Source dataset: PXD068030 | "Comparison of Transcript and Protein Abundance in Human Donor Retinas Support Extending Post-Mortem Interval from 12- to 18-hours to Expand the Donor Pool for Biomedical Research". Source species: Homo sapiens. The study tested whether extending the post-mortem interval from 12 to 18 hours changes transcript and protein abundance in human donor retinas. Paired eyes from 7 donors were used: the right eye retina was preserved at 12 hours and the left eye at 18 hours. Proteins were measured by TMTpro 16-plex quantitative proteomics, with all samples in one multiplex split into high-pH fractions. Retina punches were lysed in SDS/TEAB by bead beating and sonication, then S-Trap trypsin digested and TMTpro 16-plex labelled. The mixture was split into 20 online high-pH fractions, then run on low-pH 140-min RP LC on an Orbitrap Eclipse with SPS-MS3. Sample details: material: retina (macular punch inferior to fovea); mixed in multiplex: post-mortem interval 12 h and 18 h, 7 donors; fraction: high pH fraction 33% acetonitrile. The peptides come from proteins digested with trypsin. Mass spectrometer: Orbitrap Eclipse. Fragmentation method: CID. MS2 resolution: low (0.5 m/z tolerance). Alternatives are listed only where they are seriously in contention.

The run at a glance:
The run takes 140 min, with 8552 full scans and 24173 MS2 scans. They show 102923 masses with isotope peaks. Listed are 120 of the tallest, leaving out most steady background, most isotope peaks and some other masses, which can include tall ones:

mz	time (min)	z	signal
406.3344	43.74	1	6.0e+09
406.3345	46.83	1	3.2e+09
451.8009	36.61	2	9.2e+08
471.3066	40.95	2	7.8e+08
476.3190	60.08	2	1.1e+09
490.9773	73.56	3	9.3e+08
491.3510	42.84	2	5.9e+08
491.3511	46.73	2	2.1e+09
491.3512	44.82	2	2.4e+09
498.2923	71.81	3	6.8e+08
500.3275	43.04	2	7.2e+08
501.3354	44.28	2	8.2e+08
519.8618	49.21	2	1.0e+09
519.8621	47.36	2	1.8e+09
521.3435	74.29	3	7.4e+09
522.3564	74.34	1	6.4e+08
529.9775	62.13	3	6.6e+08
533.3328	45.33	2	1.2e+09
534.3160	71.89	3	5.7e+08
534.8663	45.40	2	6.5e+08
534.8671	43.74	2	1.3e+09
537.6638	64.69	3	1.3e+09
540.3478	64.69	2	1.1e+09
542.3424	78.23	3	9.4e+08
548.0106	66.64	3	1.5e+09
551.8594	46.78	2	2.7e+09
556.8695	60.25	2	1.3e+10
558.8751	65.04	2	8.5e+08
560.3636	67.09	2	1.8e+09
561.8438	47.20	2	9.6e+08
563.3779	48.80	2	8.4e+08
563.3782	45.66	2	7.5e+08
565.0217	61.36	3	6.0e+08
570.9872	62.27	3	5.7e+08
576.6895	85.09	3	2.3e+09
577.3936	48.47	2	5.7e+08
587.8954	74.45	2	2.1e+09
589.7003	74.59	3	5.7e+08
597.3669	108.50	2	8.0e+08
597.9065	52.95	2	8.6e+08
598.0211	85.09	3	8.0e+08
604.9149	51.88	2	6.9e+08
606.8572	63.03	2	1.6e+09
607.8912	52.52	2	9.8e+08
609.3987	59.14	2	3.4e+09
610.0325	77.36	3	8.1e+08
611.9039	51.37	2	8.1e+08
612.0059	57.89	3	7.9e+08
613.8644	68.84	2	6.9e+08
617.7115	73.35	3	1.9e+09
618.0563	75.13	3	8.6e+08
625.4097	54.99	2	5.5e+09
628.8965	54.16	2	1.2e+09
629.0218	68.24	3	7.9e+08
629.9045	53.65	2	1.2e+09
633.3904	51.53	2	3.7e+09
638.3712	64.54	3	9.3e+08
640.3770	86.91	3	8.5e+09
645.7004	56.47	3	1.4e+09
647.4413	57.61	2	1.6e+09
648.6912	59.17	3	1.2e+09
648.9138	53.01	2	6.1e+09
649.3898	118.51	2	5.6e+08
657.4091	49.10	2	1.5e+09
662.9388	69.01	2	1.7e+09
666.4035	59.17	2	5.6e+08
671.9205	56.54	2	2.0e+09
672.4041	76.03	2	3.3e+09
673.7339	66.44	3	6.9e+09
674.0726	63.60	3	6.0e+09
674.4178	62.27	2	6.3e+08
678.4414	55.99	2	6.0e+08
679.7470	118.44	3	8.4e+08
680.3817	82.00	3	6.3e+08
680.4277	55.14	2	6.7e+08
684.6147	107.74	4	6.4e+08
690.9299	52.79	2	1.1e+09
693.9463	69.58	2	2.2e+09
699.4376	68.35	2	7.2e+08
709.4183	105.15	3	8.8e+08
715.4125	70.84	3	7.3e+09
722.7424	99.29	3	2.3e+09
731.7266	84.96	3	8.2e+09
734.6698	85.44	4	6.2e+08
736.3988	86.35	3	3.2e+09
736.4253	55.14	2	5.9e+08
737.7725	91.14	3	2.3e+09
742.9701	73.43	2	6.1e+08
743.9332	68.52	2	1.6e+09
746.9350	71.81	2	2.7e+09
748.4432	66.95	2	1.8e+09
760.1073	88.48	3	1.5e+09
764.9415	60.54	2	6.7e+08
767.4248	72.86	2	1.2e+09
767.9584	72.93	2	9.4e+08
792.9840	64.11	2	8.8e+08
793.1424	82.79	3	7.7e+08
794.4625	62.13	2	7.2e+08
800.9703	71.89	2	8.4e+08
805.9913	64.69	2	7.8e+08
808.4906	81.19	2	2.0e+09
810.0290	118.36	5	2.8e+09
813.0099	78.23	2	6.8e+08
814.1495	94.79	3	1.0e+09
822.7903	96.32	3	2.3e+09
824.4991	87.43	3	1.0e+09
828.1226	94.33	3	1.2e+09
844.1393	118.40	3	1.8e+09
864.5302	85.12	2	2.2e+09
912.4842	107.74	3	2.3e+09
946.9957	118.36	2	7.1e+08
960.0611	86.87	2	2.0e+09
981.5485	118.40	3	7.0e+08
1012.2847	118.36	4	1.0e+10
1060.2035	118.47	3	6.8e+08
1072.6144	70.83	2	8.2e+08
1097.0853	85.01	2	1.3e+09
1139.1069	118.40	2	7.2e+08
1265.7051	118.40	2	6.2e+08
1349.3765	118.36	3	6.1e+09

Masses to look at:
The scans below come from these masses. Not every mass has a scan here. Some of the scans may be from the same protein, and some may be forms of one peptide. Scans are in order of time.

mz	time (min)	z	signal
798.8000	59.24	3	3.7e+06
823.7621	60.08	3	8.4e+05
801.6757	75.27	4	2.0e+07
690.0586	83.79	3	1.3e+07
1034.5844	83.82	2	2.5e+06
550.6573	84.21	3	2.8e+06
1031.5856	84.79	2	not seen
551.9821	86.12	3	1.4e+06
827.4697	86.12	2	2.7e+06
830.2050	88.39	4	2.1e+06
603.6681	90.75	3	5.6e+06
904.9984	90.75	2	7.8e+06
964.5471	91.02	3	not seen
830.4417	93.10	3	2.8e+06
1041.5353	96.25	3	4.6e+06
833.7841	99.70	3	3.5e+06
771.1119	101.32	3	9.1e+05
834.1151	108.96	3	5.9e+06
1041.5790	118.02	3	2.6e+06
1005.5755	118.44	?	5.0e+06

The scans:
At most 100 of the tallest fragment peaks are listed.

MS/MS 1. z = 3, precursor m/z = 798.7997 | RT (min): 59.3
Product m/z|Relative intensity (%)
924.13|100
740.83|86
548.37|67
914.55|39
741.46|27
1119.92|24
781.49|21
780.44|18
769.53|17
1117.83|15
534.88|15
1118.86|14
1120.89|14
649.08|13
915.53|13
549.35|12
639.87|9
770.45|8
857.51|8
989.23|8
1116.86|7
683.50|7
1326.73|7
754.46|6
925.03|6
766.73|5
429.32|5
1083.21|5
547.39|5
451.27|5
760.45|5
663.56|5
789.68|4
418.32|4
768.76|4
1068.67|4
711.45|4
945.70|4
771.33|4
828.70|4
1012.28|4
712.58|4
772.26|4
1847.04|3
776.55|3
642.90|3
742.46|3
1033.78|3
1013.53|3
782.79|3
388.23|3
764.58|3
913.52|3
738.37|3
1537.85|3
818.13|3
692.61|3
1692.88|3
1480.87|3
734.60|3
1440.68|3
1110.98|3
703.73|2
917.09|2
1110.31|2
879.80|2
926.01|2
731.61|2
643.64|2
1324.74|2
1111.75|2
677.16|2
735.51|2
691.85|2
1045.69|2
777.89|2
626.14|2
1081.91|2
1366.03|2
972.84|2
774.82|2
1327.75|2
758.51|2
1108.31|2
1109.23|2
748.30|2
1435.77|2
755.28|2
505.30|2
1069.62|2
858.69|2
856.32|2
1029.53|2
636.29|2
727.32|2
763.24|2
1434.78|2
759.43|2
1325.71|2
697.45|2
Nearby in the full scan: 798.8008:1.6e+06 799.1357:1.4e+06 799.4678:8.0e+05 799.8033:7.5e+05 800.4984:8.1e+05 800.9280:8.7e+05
Putative IDs:
1. (tmtpro)-LSMK(tmtpro)PLSDGPPDPK(tmtpro) 0.99
Source protein: Brefeldin A-inhibited guanine nucleotide-exchange protein 1 (ARFGEF1, Q9Y6D6)
What each peak is:
451.27: y1
548.37: y2
760.45: y4
857.51: y5
429.32: y5^2+
914.55: y6
1029.53: y7
1326.73: y10
945.70: y12^2+
989.23: y13^2+
418.32: b1
505.30: b2
1068.67: b4
534.88: b4^2+
639.87: b6^2+
683.50: b7^2+
1480.87: b8
740.83: b8^2+
1537.85: b9
769.53: b9^2+
818.13: b10^2+
1847.04: b12
924.13: b12^2+
549.35: y2 M+1
858.69: y5 M+1
915.53: y6 M+1
1069.62: b4 M+1
1327.75: y10 M+1

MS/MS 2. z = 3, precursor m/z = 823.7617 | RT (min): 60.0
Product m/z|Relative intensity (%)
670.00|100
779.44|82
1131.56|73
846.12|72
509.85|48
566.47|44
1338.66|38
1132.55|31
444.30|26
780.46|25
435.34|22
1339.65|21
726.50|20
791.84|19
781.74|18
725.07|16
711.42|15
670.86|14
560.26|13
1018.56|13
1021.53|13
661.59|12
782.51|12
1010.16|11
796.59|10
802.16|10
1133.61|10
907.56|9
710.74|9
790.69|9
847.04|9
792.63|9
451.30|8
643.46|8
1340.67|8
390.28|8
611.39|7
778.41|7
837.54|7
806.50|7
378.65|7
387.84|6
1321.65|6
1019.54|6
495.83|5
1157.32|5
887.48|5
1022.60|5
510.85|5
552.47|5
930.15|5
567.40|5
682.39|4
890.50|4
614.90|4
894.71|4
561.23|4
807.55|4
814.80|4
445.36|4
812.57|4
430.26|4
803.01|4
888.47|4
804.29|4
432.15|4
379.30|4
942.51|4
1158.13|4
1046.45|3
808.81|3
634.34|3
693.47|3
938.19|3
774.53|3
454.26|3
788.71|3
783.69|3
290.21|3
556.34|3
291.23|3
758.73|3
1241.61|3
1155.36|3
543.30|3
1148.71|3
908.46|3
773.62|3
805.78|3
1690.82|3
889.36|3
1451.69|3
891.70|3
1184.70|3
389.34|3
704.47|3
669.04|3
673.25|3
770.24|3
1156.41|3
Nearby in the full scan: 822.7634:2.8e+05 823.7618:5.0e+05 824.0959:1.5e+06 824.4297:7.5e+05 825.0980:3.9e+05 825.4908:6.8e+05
Putative IDs:
1. (tmtpro)-GGHMSLMLPGYNQPAC(cam)K(tmtpro) 0.99
Source protein: WD repeat-containing protein 7 (WDR7, Q9Y4E6)
What each peak is:
451.30: y1
611.39: y2
682.39: y3
779.44: y4
390.28: y4^2+
907.56: y5
454.26: y5^2+
1021.53: y6
1184.70: y7
1241.61: y8
1338.66: y9
670.00: y9^2+
1451.69: y10
726.50: y10^2+
791.84: y11^2+
556.34: b3
887.48: b6
444.30: b6^2+
1018.56: b7
509.85: b7^2+
1131.56: b8
566.47: b8^2+
614.90: b9^2+
643.46: b10^2+
725.07: b11^2+
781.74: b12^2+
1690.82: b13
846.12: b13^2+
930.15: b15^2+
1010.16: b16^2+
890.50: y5-NH3
1321.65: y9-NH3
435.34: b6-H2O^2+
780.46: y4 M+1
891.70: y5-NH3 M+1
908.46: y5 M+1
1019.54: b7 M+1
1022.60: y6 M+1
1132.55: b8 M+1
1339.65: y9 M+1

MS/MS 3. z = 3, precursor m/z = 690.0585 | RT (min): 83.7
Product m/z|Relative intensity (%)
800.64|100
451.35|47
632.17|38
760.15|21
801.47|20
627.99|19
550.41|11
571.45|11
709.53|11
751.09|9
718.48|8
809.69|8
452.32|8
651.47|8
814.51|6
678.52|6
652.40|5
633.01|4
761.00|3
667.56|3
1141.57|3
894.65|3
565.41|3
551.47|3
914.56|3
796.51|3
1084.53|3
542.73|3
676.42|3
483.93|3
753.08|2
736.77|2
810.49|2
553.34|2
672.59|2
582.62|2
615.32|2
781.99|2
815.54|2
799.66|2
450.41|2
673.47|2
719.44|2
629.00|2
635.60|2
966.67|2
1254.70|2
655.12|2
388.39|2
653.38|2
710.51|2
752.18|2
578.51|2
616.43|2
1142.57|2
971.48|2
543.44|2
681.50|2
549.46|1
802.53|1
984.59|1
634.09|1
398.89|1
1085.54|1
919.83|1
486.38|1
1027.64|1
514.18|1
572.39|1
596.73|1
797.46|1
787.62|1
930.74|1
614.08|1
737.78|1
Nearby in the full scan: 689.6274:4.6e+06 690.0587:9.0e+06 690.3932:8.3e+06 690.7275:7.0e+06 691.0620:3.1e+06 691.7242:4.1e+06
Putative IDs:
1. (tmtpro)-SYETWIGIYTVK(tmtpro) 0.99
Source protein: Mammalian ependymin-related protein 1 (EPDR1, Q9UM22)
What each peak is:
451.35: y1
550.41: y2
651.47: y3
814.51: y4
1084.53: b6
542.73: b6^2+
1141.57: b7
571.45: b7^2+
627.99: b8^2+
709.53: b9^2+
760.15: b10^2+
809.69: b11^2+
796.51: y4-H2O
483.93: y6-H2O^2+
751.09: b10-H2O^2+
800.64: b11-H2O^2+
452.32: y1 M+1
551.47: y2 M+1
797.46: y4-H2O M+1
815.54: y4 M+1
1085.54: b6 M+1
1142.57: b7 M+1

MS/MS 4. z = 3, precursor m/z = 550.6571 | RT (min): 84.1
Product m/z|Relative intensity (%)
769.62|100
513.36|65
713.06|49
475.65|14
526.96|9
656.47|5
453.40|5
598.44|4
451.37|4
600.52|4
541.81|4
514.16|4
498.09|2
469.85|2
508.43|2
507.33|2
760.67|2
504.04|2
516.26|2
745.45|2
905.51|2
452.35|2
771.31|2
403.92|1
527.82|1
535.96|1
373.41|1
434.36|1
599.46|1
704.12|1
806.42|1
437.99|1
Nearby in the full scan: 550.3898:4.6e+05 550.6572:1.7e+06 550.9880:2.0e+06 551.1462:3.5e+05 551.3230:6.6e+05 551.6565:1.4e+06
Putative IDs:
1. (tmtpro)-MQIEVFFK(tmtpro) 0.90
Source protein: Brefeldin A-inhibited guanine nucleotide-exchange protein 1 (ARFGEF1, Q9Y6D6) (or a close relative)
What each peak is:
451.37: y1
598.44: y2
453.40: b5^2+
526.96: b6^2+
600.52: b7^2+
452.35: y1 M+1
599.46: y2 M+1

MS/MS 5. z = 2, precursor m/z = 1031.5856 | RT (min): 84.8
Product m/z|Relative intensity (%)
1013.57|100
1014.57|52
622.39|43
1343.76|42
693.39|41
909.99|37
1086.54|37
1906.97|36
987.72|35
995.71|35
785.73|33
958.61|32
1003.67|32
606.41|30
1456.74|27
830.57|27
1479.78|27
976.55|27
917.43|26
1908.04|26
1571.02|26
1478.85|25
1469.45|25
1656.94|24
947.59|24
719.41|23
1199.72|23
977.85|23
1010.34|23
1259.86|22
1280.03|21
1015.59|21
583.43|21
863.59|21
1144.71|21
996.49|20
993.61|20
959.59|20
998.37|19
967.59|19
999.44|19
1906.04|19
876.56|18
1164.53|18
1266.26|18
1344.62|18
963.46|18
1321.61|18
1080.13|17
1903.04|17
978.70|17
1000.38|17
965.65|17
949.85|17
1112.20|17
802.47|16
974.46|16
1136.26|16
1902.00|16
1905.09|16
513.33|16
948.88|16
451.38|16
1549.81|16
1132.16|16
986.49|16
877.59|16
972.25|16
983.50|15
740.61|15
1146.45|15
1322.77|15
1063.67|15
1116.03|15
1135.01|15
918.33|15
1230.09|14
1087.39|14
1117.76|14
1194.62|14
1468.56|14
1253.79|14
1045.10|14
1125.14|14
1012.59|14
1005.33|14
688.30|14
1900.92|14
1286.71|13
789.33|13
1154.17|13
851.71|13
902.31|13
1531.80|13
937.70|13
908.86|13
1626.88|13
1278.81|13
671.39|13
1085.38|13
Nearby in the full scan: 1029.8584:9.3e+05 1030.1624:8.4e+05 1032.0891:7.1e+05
Putative IDs:
1. (tmtpro)-TSLLGSIGMLNSAPQLR 0.99
Source protein: WD repeat-containing protein 7 (WDR7, Q9Y4E6)
What each peak is:
513.33: y4
671.39: y6
1086.54: y10
1199.72: y11
1286.71: y12
1343.76: y13
1456.74: y14
785.73: y15^2+
1656.94: y16
606.41: b3
719.41: b4
863.59: b6
976.55: b7
1478.85: b12
1549.81: b13
1012.59: y9-NH3
958.61: b7-H2O
1259.86: b10-H2O
1531.80: b13-H2O
959.59: b7-H2O M+1
1087.39: y10 M+1
1344.62: y13 M+1
1479.78: b12 M+1

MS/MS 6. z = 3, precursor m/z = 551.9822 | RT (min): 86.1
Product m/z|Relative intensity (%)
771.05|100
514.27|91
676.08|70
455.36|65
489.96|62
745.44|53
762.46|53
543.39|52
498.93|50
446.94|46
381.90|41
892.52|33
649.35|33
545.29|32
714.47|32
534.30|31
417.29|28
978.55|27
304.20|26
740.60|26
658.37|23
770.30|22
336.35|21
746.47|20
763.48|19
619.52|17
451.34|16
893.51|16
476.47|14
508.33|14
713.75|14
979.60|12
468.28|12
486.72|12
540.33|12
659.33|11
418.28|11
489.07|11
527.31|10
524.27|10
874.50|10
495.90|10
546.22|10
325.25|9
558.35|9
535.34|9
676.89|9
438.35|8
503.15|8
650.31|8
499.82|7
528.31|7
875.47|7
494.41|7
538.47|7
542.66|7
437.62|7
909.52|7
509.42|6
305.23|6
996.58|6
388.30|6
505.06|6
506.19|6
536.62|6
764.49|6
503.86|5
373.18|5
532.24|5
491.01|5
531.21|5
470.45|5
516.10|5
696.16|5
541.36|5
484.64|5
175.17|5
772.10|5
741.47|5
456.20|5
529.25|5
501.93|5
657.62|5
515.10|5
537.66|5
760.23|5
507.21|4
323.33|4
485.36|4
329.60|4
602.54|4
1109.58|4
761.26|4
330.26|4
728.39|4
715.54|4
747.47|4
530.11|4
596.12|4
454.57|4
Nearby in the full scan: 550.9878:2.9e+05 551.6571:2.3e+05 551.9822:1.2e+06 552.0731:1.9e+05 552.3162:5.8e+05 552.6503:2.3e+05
Putative IDs:
1. (tmtpro)-IAC(cam)IFSIQLER 0.99
Source protein: Brefeldin A-inhibited guanine nucleotide-exchange protein 1 (ARFGEF1, Q9Y6D6)
What each peak is:
175.17: y1
304.20: y2
417.29: y3
545.29: y4
658.37: y5
745.44: y6
373.18: y6^2+
892.52: y7
446.94: y7^2+
503.15: y8^2+
649.35: b3
762.46: b4
381.90: b4^2+
909.52: b5
455.36: b5^2+
996.58: b6
498.93: b6^2+
1109.58: b7
619.52: b8^2+
676.08: b9^2+
740.60: b10^2+
527.31: y4-H2O
874.50: y7-H2O
978.55: b6-H2O
489.96: b6-H2O^2+
546.22: y4 M+1
650.31: b3 M+1
659.33: y5 M+1
746.47: y6 M+1
763.48: b4 M+1
893.51: y7 M+1
979.60: b6-H2O M+1

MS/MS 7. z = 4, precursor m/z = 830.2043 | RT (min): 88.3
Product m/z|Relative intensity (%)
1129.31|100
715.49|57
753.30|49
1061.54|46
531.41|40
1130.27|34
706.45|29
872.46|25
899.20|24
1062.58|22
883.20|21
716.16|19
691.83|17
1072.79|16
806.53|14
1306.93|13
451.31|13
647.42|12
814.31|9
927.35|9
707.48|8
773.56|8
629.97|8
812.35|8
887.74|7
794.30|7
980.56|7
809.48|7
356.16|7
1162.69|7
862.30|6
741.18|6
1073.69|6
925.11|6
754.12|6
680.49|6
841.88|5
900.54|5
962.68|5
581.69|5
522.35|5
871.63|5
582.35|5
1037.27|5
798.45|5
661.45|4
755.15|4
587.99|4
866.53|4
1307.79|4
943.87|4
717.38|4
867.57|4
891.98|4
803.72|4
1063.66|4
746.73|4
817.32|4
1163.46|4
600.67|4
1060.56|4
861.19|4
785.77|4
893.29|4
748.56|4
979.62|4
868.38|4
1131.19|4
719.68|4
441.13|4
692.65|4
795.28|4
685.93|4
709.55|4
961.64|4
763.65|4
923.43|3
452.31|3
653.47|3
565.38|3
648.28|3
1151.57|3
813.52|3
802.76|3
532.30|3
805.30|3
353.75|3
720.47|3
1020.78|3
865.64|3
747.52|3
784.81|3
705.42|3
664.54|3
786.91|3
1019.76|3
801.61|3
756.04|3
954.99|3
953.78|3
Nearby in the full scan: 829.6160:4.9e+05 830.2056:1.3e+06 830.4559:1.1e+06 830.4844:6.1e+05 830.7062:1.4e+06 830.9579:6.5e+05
Putative IDs:
1. (tmtpro)-IK(tmtpro)N(deam)GMTLLMMGSADALPEEPSAK(tmtpro) 0.85
2. another sequence or form 0.15
Source protein: Ubiquitin carboxyl-terminal hydrolase 14 (USP14, P54578)
What each peak is:
451.31: y1
522.35: y2
706.45: y4
1061.54: y7
531.41: y7^2+
716.16: y11^2+
806.53: b9^2+
872.46: b10^2+
1072.79: b15^2+
1129.31: b16^2+
1306.93: b19^2+
452.31: y1 M+1
707.48: y4 M+1
1062.58: y7 M+1

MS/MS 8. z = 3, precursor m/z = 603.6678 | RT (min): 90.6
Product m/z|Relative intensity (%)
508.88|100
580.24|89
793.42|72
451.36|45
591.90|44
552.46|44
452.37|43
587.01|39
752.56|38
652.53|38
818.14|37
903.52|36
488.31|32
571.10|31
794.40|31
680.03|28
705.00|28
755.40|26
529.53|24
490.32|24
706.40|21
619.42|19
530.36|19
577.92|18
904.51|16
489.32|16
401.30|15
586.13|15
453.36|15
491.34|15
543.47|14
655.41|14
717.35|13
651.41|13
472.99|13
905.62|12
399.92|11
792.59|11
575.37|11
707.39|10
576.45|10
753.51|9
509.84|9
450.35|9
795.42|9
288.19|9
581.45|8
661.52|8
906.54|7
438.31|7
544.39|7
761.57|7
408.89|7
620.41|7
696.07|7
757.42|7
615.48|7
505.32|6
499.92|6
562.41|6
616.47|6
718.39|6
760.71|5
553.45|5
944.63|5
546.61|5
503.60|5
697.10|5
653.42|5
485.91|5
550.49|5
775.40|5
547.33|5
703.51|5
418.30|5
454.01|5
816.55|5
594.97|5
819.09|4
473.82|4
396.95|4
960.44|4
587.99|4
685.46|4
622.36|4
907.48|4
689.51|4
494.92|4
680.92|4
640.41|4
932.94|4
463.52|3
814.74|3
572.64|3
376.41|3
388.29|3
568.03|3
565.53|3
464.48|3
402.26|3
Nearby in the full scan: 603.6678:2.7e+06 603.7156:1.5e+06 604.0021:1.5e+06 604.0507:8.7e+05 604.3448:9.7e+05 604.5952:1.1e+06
Putative IDs:
1. (tmtpro)-ISPDWISSMSIIR 0.99
Source protein: WD repeat-containing protein 7 (WDR7, Q9Y4E6)
What each peak is:
288.19: y2
401.30: y3
488.31: y4
619.42: y5
706.40: y6
793.42: y7
418.30: b1
505.32: b2
717.35: b4
903.52: b5
508.88: b6^2+
552.46: b7^2+
705.00: b10^2+
818.14: b12^2+
543.47: b7-H2O^2+
587.01: b8-H2O^2+
752.56: b11-H2O^2+
652.53: b9-H2O^2+ or y11^2+
402.26: y3 M+1
620.41: y5 M+1
707.39: y6 M+1
718.39: b4 M+1
794.40: y7 M+1
904.51: b5 M+1

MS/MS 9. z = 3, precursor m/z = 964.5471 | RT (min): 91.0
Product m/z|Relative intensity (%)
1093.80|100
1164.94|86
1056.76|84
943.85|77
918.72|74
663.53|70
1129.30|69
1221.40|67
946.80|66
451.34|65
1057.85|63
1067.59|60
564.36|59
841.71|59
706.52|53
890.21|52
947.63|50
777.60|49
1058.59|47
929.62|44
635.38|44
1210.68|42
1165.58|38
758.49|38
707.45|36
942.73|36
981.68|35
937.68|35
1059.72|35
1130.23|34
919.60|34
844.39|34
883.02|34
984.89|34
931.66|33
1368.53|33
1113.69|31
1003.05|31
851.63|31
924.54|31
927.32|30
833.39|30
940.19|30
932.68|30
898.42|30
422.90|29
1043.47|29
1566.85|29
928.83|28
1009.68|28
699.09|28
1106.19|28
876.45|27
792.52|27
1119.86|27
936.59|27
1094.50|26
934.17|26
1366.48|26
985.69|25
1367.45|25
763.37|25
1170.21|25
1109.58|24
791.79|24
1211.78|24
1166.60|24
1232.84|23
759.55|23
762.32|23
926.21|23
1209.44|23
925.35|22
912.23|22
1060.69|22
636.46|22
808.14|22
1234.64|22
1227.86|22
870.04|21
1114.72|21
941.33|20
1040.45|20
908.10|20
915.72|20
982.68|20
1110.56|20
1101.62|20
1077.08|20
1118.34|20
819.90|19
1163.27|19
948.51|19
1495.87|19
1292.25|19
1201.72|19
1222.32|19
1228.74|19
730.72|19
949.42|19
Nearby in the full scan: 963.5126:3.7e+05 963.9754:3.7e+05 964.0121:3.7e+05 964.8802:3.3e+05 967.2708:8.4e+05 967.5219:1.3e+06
Putative IDs:
1. (tmtpro)-VVGFHVLGPN(deam)AGEVTQGFAAALK(tmtpro) 0.90
Source protein: Thioredoxin reductase 1, cytoplasmic (TXNRD1, Q16881)
What each peak is:
451.34: y1
564.36: y2
635.38: y3
706.52: y4
777.60: y5
924.54: y6
981.68: y7
1109.58: y8
1495.87: y12
1566.85: y13
890.21: y15^2+
918.72: y16^2+
844.39: b5
422.90: b5^2+
1056.76: b7
1113.69: b8
663.53: b10^2+
699.09: b11^2+
984.89: b17^2+
1093.80: b19^2+
1129.30: b20^2+
1164.94: b21^2+
1221.40: b22^2+
841.71: y14^2+ or b14^2+
1210.68: y9 or b9
636.46: y3 M+1
925.35: y6 M+1
982.68: y7 M+1
1057.85: b7 M+1
1110.56: y8 M+1
1114.72: b8 M+1

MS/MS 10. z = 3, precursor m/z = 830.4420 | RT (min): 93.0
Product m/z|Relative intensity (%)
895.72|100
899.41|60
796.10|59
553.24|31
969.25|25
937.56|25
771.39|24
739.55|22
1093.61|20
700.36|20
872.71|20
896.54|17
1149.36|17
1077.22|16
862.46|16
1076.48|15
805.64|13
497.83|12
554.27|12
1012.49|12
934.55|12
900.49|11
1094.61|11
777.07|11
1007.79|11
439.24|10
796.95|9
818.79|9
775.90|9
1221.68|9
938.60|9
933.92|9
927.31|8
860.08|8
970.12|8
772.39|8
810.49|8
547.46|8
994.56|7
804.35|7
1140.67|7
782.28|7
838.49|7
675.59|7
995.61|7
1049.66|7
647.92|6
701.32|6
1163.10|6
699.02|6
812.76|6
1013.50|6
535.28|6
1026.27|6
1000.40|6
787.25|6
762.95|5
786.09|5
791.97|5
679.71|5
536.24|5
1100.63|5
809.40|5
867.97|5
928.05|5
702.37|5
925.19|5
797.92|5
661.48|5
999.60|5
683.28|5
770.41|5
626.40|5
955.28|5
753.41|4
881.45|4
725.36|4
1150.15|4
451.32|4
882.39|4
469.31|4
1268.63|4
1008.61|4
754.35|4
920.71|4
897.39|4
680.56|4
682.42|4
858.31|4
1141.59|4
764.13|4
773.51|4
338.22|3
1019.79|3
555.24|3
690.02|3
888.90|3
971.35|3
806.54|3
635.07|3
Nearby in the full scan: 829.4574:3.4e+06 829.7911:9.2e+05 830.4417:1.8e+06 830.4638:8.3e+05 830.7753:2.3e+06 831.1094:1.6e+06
Putative IDs:
1. (tmtpro)-FAN(deam)SLVGVQQQLQAFNTYR 0.95
Source protein: Spectrin beta chain, non-erythrocytic 1 (SPTBN1, Q01082)
What each peak is:
338.22: y2
439.24: y3
553.24: y4
700.36: y5
771.39: y6
899.41: y7
1012.49: y8
1140.67: y9
1268.63: y10
777.07: y13^2+
725.36: b4
838.49: b5
937.56: b6
994.56: b7
1093.61: b8
1221.68: b9
796.10: b12^2+
895.72: b14^2+
969.25: b15^2+
1076.48: b17^2+
535.28: y4-H2O
683.28: y5-NH3
753.41: y6-H2O
881.45: y7-H2O
1149.36: b18-H2O^2+
497.83: b7^2+ or y8-H2O^2+
739.55: b11^2+ or y12-H2O^2+
554.27: y4 M+1
701.32: y5 M+1
772.39: y6 M+1
900.49: y7 M+1
938.60: b6 M+1
1013.50: y8 M+1
1094.61: b8 M+1
1141.59: y9 M+1

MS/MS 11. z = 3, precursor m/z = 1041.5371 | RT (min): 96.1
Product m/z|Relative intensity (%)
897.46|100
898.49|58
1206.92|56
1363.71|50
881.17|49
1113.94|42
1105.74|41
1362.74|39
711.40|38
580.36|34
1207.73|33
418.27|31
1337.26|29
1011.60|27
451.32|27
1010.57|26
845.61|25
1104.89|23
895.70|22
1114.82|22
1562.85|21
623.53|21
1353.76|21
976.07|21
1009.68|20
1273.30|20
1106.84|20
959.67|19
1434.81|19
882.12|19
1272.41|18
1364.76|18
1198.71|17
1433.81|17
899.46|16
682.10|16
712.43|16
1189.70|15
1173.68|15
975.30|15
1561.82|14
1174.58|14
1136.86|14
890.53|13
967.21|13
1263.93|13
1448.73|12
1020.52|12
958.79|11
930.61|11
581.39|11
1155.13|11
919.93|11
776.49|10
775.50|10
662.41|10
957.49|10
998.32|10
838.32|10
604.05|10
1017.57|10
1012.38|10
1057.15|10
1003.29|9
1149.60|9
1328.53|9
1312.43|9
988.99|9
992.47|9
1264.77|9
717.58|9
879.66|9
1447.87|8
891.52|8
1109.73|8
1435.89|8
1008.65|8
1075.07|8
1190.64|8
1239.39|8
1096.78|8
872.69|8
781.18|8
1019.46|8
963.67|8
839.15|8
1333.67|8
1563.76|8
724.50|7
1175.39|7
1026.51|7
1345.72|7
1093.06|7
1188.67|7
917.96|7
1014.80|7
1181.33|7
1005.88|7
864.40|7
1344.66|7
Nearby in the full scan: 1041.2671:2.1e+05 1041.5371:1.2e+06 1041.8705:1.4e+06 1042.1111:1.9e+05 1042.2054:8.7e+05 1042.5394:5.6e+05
Putative IDs:
1. (tmtpro)-LPFLDSQTGVAQNNC(cam)YIWMEK(tmtpro) 0.99
Source protein: Zinc finger protein neuro-d4 (DPF1, Q92782) (or a close relative)
What each peak is:
451.32: y1
580.36: y2
711.40: y3
897.46: y4
1010.57: y5
1173.68: y6
1333.67: y7
724.50: y8^2+
845.61: y10^2+
881.17: y11^2+
930.61: y12^2+
1009.68: y14^2+
418.27: b1
662.41: b3
775.50: b4
890.53: b5
1105.74: b7
1362.74: b10
682.10: b10^2+
1433.81: b11
717.58: b11^2+
895.70: b14^2+
1057.15: b16^2+
1113.94: b17^2+
1206.92: b18^2+
1272.41: b19^2+
1188.67: b8-H2O
1345.72: b10-NH3
1561.82: b12 or y9
581.39: y2 M+1
712.43: y3 M+1
891.52: b5 M+1
898.49: y4 M+1
1106.84: b7 M+1
1434.81: b11 M+1

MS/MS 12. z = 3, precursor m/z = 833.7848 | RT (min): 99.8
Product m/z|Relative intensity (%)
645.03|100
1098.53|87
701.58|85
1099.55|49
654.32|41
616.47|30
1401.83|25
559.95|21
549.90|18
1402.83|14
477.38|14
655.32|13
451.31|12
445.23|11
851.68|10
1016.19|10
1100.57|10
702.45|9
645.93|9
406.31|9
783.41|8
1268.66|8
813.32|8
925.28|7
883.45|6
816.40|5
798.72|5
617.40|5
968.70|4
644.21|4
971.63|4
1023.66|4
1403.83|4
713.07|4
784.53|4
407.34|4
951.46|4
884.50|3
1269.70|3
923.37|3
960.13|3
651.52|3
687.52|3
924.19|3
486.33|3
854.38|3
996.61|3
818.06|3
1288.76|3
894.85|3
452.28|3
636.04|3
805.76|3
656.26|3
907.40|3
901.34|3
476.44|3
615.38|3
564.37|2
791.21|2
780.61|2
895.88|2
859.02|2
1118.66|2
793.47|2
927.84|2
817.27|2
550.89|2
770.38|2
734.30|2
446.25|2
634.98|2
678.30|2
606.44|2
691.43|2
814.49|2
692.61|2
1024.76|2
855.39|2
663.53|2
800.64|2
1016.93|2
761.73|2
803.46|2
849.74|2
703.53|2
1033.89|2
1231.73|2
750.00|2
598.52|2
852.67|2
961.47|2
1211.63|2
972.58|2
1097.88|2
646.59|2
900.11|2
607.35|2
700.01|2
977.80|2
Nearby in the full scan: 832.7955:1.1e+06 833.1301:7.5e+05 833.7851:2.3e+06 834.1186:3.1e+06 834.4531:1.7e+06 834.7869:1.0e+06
Putative IDs:
1. (tmtpro)-TPGGPVSAFLGIPFAEPPMGPR 0.99
Source protein: Acetylcholinesterase (ACHE, P22303)
What each peak is:
654.32: y6
783.41: y7
854.38: y8
1098.53: y10
549.90: y10^2+
1211.63: y11
606.44: y11^2+
1268.66: y12
634.98: y12^2+
691.43: y13^2+
406.31: b1
971.63: b8
1118.66: b9
559.95: b9^2+
1231.73: b10
616.47: b10^2+
1288.76: b11
645.03: b11^2+
1401.83: b12
701.58: b12^2+
859.02: b15^2+
655.32: y6 M+1
784.53: y7 M+1
855.39: y8 M+1
972.58: b8 M+1
1099.55: y10 M+1
1269.70: y12 M+1
1402.83: b12 M+1

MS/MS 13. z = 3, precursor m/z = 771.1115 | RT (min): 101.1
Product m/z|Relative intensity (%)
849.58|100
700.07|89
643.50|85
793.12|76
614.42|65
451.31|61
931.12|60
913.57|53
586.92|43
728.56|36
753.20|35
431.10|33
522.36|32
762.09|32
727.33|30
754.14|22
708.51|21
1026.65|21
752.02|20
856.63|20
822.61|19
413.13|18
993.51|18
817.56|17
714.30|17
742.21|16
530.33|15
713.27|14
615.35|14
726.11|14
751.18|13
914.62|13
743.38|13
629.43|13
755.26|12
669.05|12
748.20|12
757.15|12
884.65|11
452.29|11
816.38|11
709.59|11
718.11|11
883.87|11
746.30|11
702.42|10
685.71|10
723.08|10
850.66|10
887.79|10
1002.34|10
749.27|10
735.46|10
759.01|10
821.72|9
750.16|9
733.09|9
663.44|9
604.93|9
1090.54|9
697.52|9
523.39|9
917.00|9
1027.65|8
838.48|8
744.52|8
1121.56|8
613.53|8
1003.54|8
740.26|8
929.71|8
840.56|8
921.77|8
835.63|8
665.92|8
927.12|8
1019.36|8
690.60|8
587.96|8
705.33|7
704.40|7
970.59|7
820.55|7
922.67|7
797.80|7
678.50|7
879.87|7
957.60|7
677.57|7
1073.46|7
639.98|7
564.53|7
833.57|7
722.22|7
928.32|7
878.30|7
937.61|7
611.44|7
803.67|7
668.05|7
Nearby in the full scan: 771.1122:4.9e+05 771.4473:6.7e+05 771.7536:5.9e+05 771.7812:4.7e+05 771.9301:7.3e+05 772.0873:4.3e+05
Putative IDs:
1. (tmtpro)-DLEHLM(ox)LLIGELYK(tmtpro) 0.98
Source protein: Nuclear pore complex protein Nup205 (NUP205, Q92621)
What each peak is:
451.31: y1
614.42: y2
856.63: y4
913.57: y5
1026.65: y6
757.15: y10^2+
530.33: b6^2+
586.92: b7^2+
643.50: b8^2+
700.07: b9^2+
728.56: b10^2+
793.12: b11^2+
849.58: b12^2+
931.12: b13^2+
452.29: y1 M+1
615.35: y2 M+1
914.62: y5 M+1
1027.65: y6 M+1

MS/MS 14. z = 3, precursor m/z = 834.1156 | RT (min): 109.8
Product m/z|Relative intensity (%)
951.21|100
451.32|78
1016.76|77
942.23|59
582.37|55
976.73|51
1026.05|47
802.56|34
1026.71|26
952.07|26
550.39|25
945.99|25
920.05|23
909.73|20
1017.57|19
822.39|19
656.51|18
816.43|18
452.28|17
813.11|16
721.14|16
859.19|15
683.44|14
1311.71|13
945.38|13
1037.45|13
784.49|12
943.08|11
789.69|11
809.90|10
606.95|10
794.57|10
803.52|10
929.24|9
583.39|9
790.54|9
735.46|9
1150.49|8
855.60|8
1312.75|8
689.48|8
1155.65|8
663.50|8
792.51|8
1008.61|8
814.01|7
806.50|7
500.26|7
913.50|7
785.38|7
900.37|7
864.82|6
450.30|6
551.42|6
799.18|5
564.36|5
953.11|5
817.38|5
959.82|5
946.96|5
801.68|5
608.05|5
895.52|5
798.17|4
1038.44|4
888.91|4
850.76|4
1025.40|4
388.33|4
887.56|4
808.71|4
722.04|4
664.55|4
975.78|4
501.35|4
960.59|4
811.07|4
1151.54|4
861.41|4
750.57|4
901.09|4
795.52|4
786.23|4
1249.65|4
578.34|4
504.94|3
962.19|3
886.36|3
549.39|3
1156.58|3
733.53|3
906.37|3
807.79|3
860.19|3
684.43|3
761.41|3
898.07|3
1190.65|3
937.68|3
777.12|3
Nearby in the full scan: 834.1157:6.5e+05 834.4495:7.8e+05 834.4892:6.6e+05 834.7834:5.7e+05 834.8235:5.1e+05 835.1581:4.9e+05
Putative IDs:
1. (tmtpro)-SLIDQFFGVEFETTMK(tmtpro) 0.99
Source protein: Ubiquitin carboxyl-terminal hydrolase 14 (USP14, P54578)
What each peak is:
451.32: y1
582.37: y2
683.44: y3
784.49: y4
913.50: y5
942.23: y13^2+
733.53: b4
861.41: b5
1008.61: b6
1155.65: b7
606.95: b8^2+
1311.71: b9
656.51: b9^2+
721.14: b10^2+
794.57: b11^2+
859.19: b12^2+
909.73: b13^2+
895.52: y5-H2O
951.21: b14-H2O^2+
1016.76: b15-H2O^2+
452.28: y1 M+1
583.39: y2 M+1
684.43: y3 M+1
785.38: y4 M+1
1156.58: b7 M+1
1312.75: b9 M+1

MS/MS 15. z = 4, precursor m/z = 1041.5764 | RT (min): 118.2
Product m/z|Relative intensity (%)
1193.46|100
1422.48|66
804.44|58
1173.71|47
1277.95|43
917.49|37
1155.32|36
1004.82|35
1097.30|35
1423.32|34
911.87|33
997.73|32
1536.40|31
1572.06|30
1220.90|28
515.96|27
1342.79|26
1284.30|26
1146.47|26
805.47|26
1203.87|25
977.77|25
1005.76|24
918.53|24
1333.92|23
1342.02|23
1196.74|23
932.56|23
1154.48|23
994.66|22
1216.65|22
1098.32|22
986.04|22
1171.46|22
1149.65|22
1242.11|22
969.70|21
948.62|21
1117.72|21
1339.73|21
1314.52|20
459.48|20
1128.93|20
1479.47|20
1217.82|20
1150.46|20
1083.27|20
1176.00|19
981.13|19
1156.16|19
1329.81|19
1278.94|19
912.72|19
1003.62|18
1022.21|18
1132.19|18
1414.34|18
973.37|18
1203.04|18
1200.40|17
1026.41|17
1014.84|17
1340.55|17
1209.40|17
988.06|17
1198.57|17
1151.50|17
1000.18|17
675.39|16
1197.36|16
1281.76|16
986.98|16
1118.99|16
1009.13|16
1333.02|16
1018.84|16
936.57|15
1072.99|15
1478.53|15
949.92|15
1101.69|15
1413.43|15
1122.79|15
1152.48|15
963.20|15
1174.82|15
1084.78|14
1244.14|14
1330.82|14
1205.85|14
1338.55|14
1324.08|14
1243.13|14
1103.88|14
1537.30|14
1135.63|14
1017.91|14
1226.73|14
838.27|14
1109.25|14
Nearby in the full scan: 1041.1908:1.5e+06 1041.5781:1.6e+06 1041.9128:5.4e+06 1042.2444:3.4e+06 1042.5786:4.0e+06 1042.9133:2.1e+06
Putative IDs: no reliable match

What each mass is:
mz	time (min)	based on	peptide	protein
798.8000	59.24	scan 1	(tmtpro)-LSMK(tmtpro)PLSDGPPDPK(tmtpro)	ARFGEF1
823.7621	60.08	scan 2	(tmtpro)-GGHMSLMLPGYNQPAC(cam)K(tmtpro)	WDR7
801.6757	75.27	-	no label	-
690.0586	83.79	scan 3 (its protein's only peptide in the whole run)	(tmtpro)-SYETWIGIYTVK(tmtpro)	EPDR1 (rests on one peptide)
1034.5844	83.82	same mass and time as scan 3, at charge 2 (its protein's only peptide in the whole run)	(tmtpro)-SYETWIGIYTVK(tmtpro)	EPDR1 (rests on one peptide)
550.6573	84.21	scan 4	(tmtpro)-MQIEVFFK(tmtpro)	ARFGEF1 (or a close relative)
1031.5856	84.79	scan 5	(tmtpro)-TSLLGSIGMLNSAPQLR	WDR7
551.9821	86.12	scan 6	(tmtpro)-IAC(cam)IFSIQLER	ARFGEF1
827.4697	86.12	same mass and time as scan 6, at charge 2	(tmtpro)-IAC(cam)IFSIQLER	ARFGEF1
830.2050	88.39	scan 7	(tmtpro)-IK(tmtpro)N(deam)GMTLLMMGSADALPEEPSAK(tmtpro)	USP14
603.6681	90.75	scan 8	(tmtpro)-ISPDWISSMSIIR	WDR7
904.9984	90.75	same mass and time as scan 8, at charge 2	(tmtpro)-ISPDWISSMSIIR	WDR7
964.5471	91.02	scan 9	(tmtpro)-VVGFHVLGPN(deam)AGEVTQGFAAALK(tmtpro)	TXNRD1
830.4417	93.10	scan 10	(tmtpro)-FAN(deam)SLVGVQQQLQAFNTYR	SPTBN1
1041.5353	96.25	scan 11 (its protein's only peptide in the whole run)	(tmtpro)-LPFLDSQTGVAQNNC(cam)YIWMEK(tmtpro)	DPF1 (or a close relative) (rests on one peptide)
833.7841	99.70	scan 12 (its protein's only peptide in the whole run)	(tmtpro)-TPGGPVSAFLGIPFAEPPMGPR	ACHE (rests on one peptide)
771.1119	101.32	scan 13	(tmtpro)-DLEHLM(ox)LLIGELYK(tmtpro)	NUP205
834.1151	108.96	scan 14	(tmtpro)-SLIDQFFGVEFETTMK(tmtpro)	USP14
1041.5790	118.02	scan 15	no label	-
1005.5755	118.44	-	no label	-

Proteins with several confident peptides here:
- Scans 1, 4 and 6: 3 peptides of Brefeldin A-inhibited guanine nucleotide-exchange protein 1 (ARFGEF1, Q9Y6D6). These scans cover residues 433-446, 521-528 and 986-996 of its 1849 residues. 1 of the peptides could also come from a close relative.
- Scans 2, 5 and 8: 3 peptides of WD repeat-containing protein 7 (WDR7, Q9Y4E6). These scans cover residues 156-168, 841-857 and 1426-1442 of its 1490 residues.
- Scans 7 and 14: 2 peptides of Ubiquitin carboxyl-terminal hydrolase 14 (USP14, P54578). These scans cover residues 63-85 and 241-256 of its 494 residues.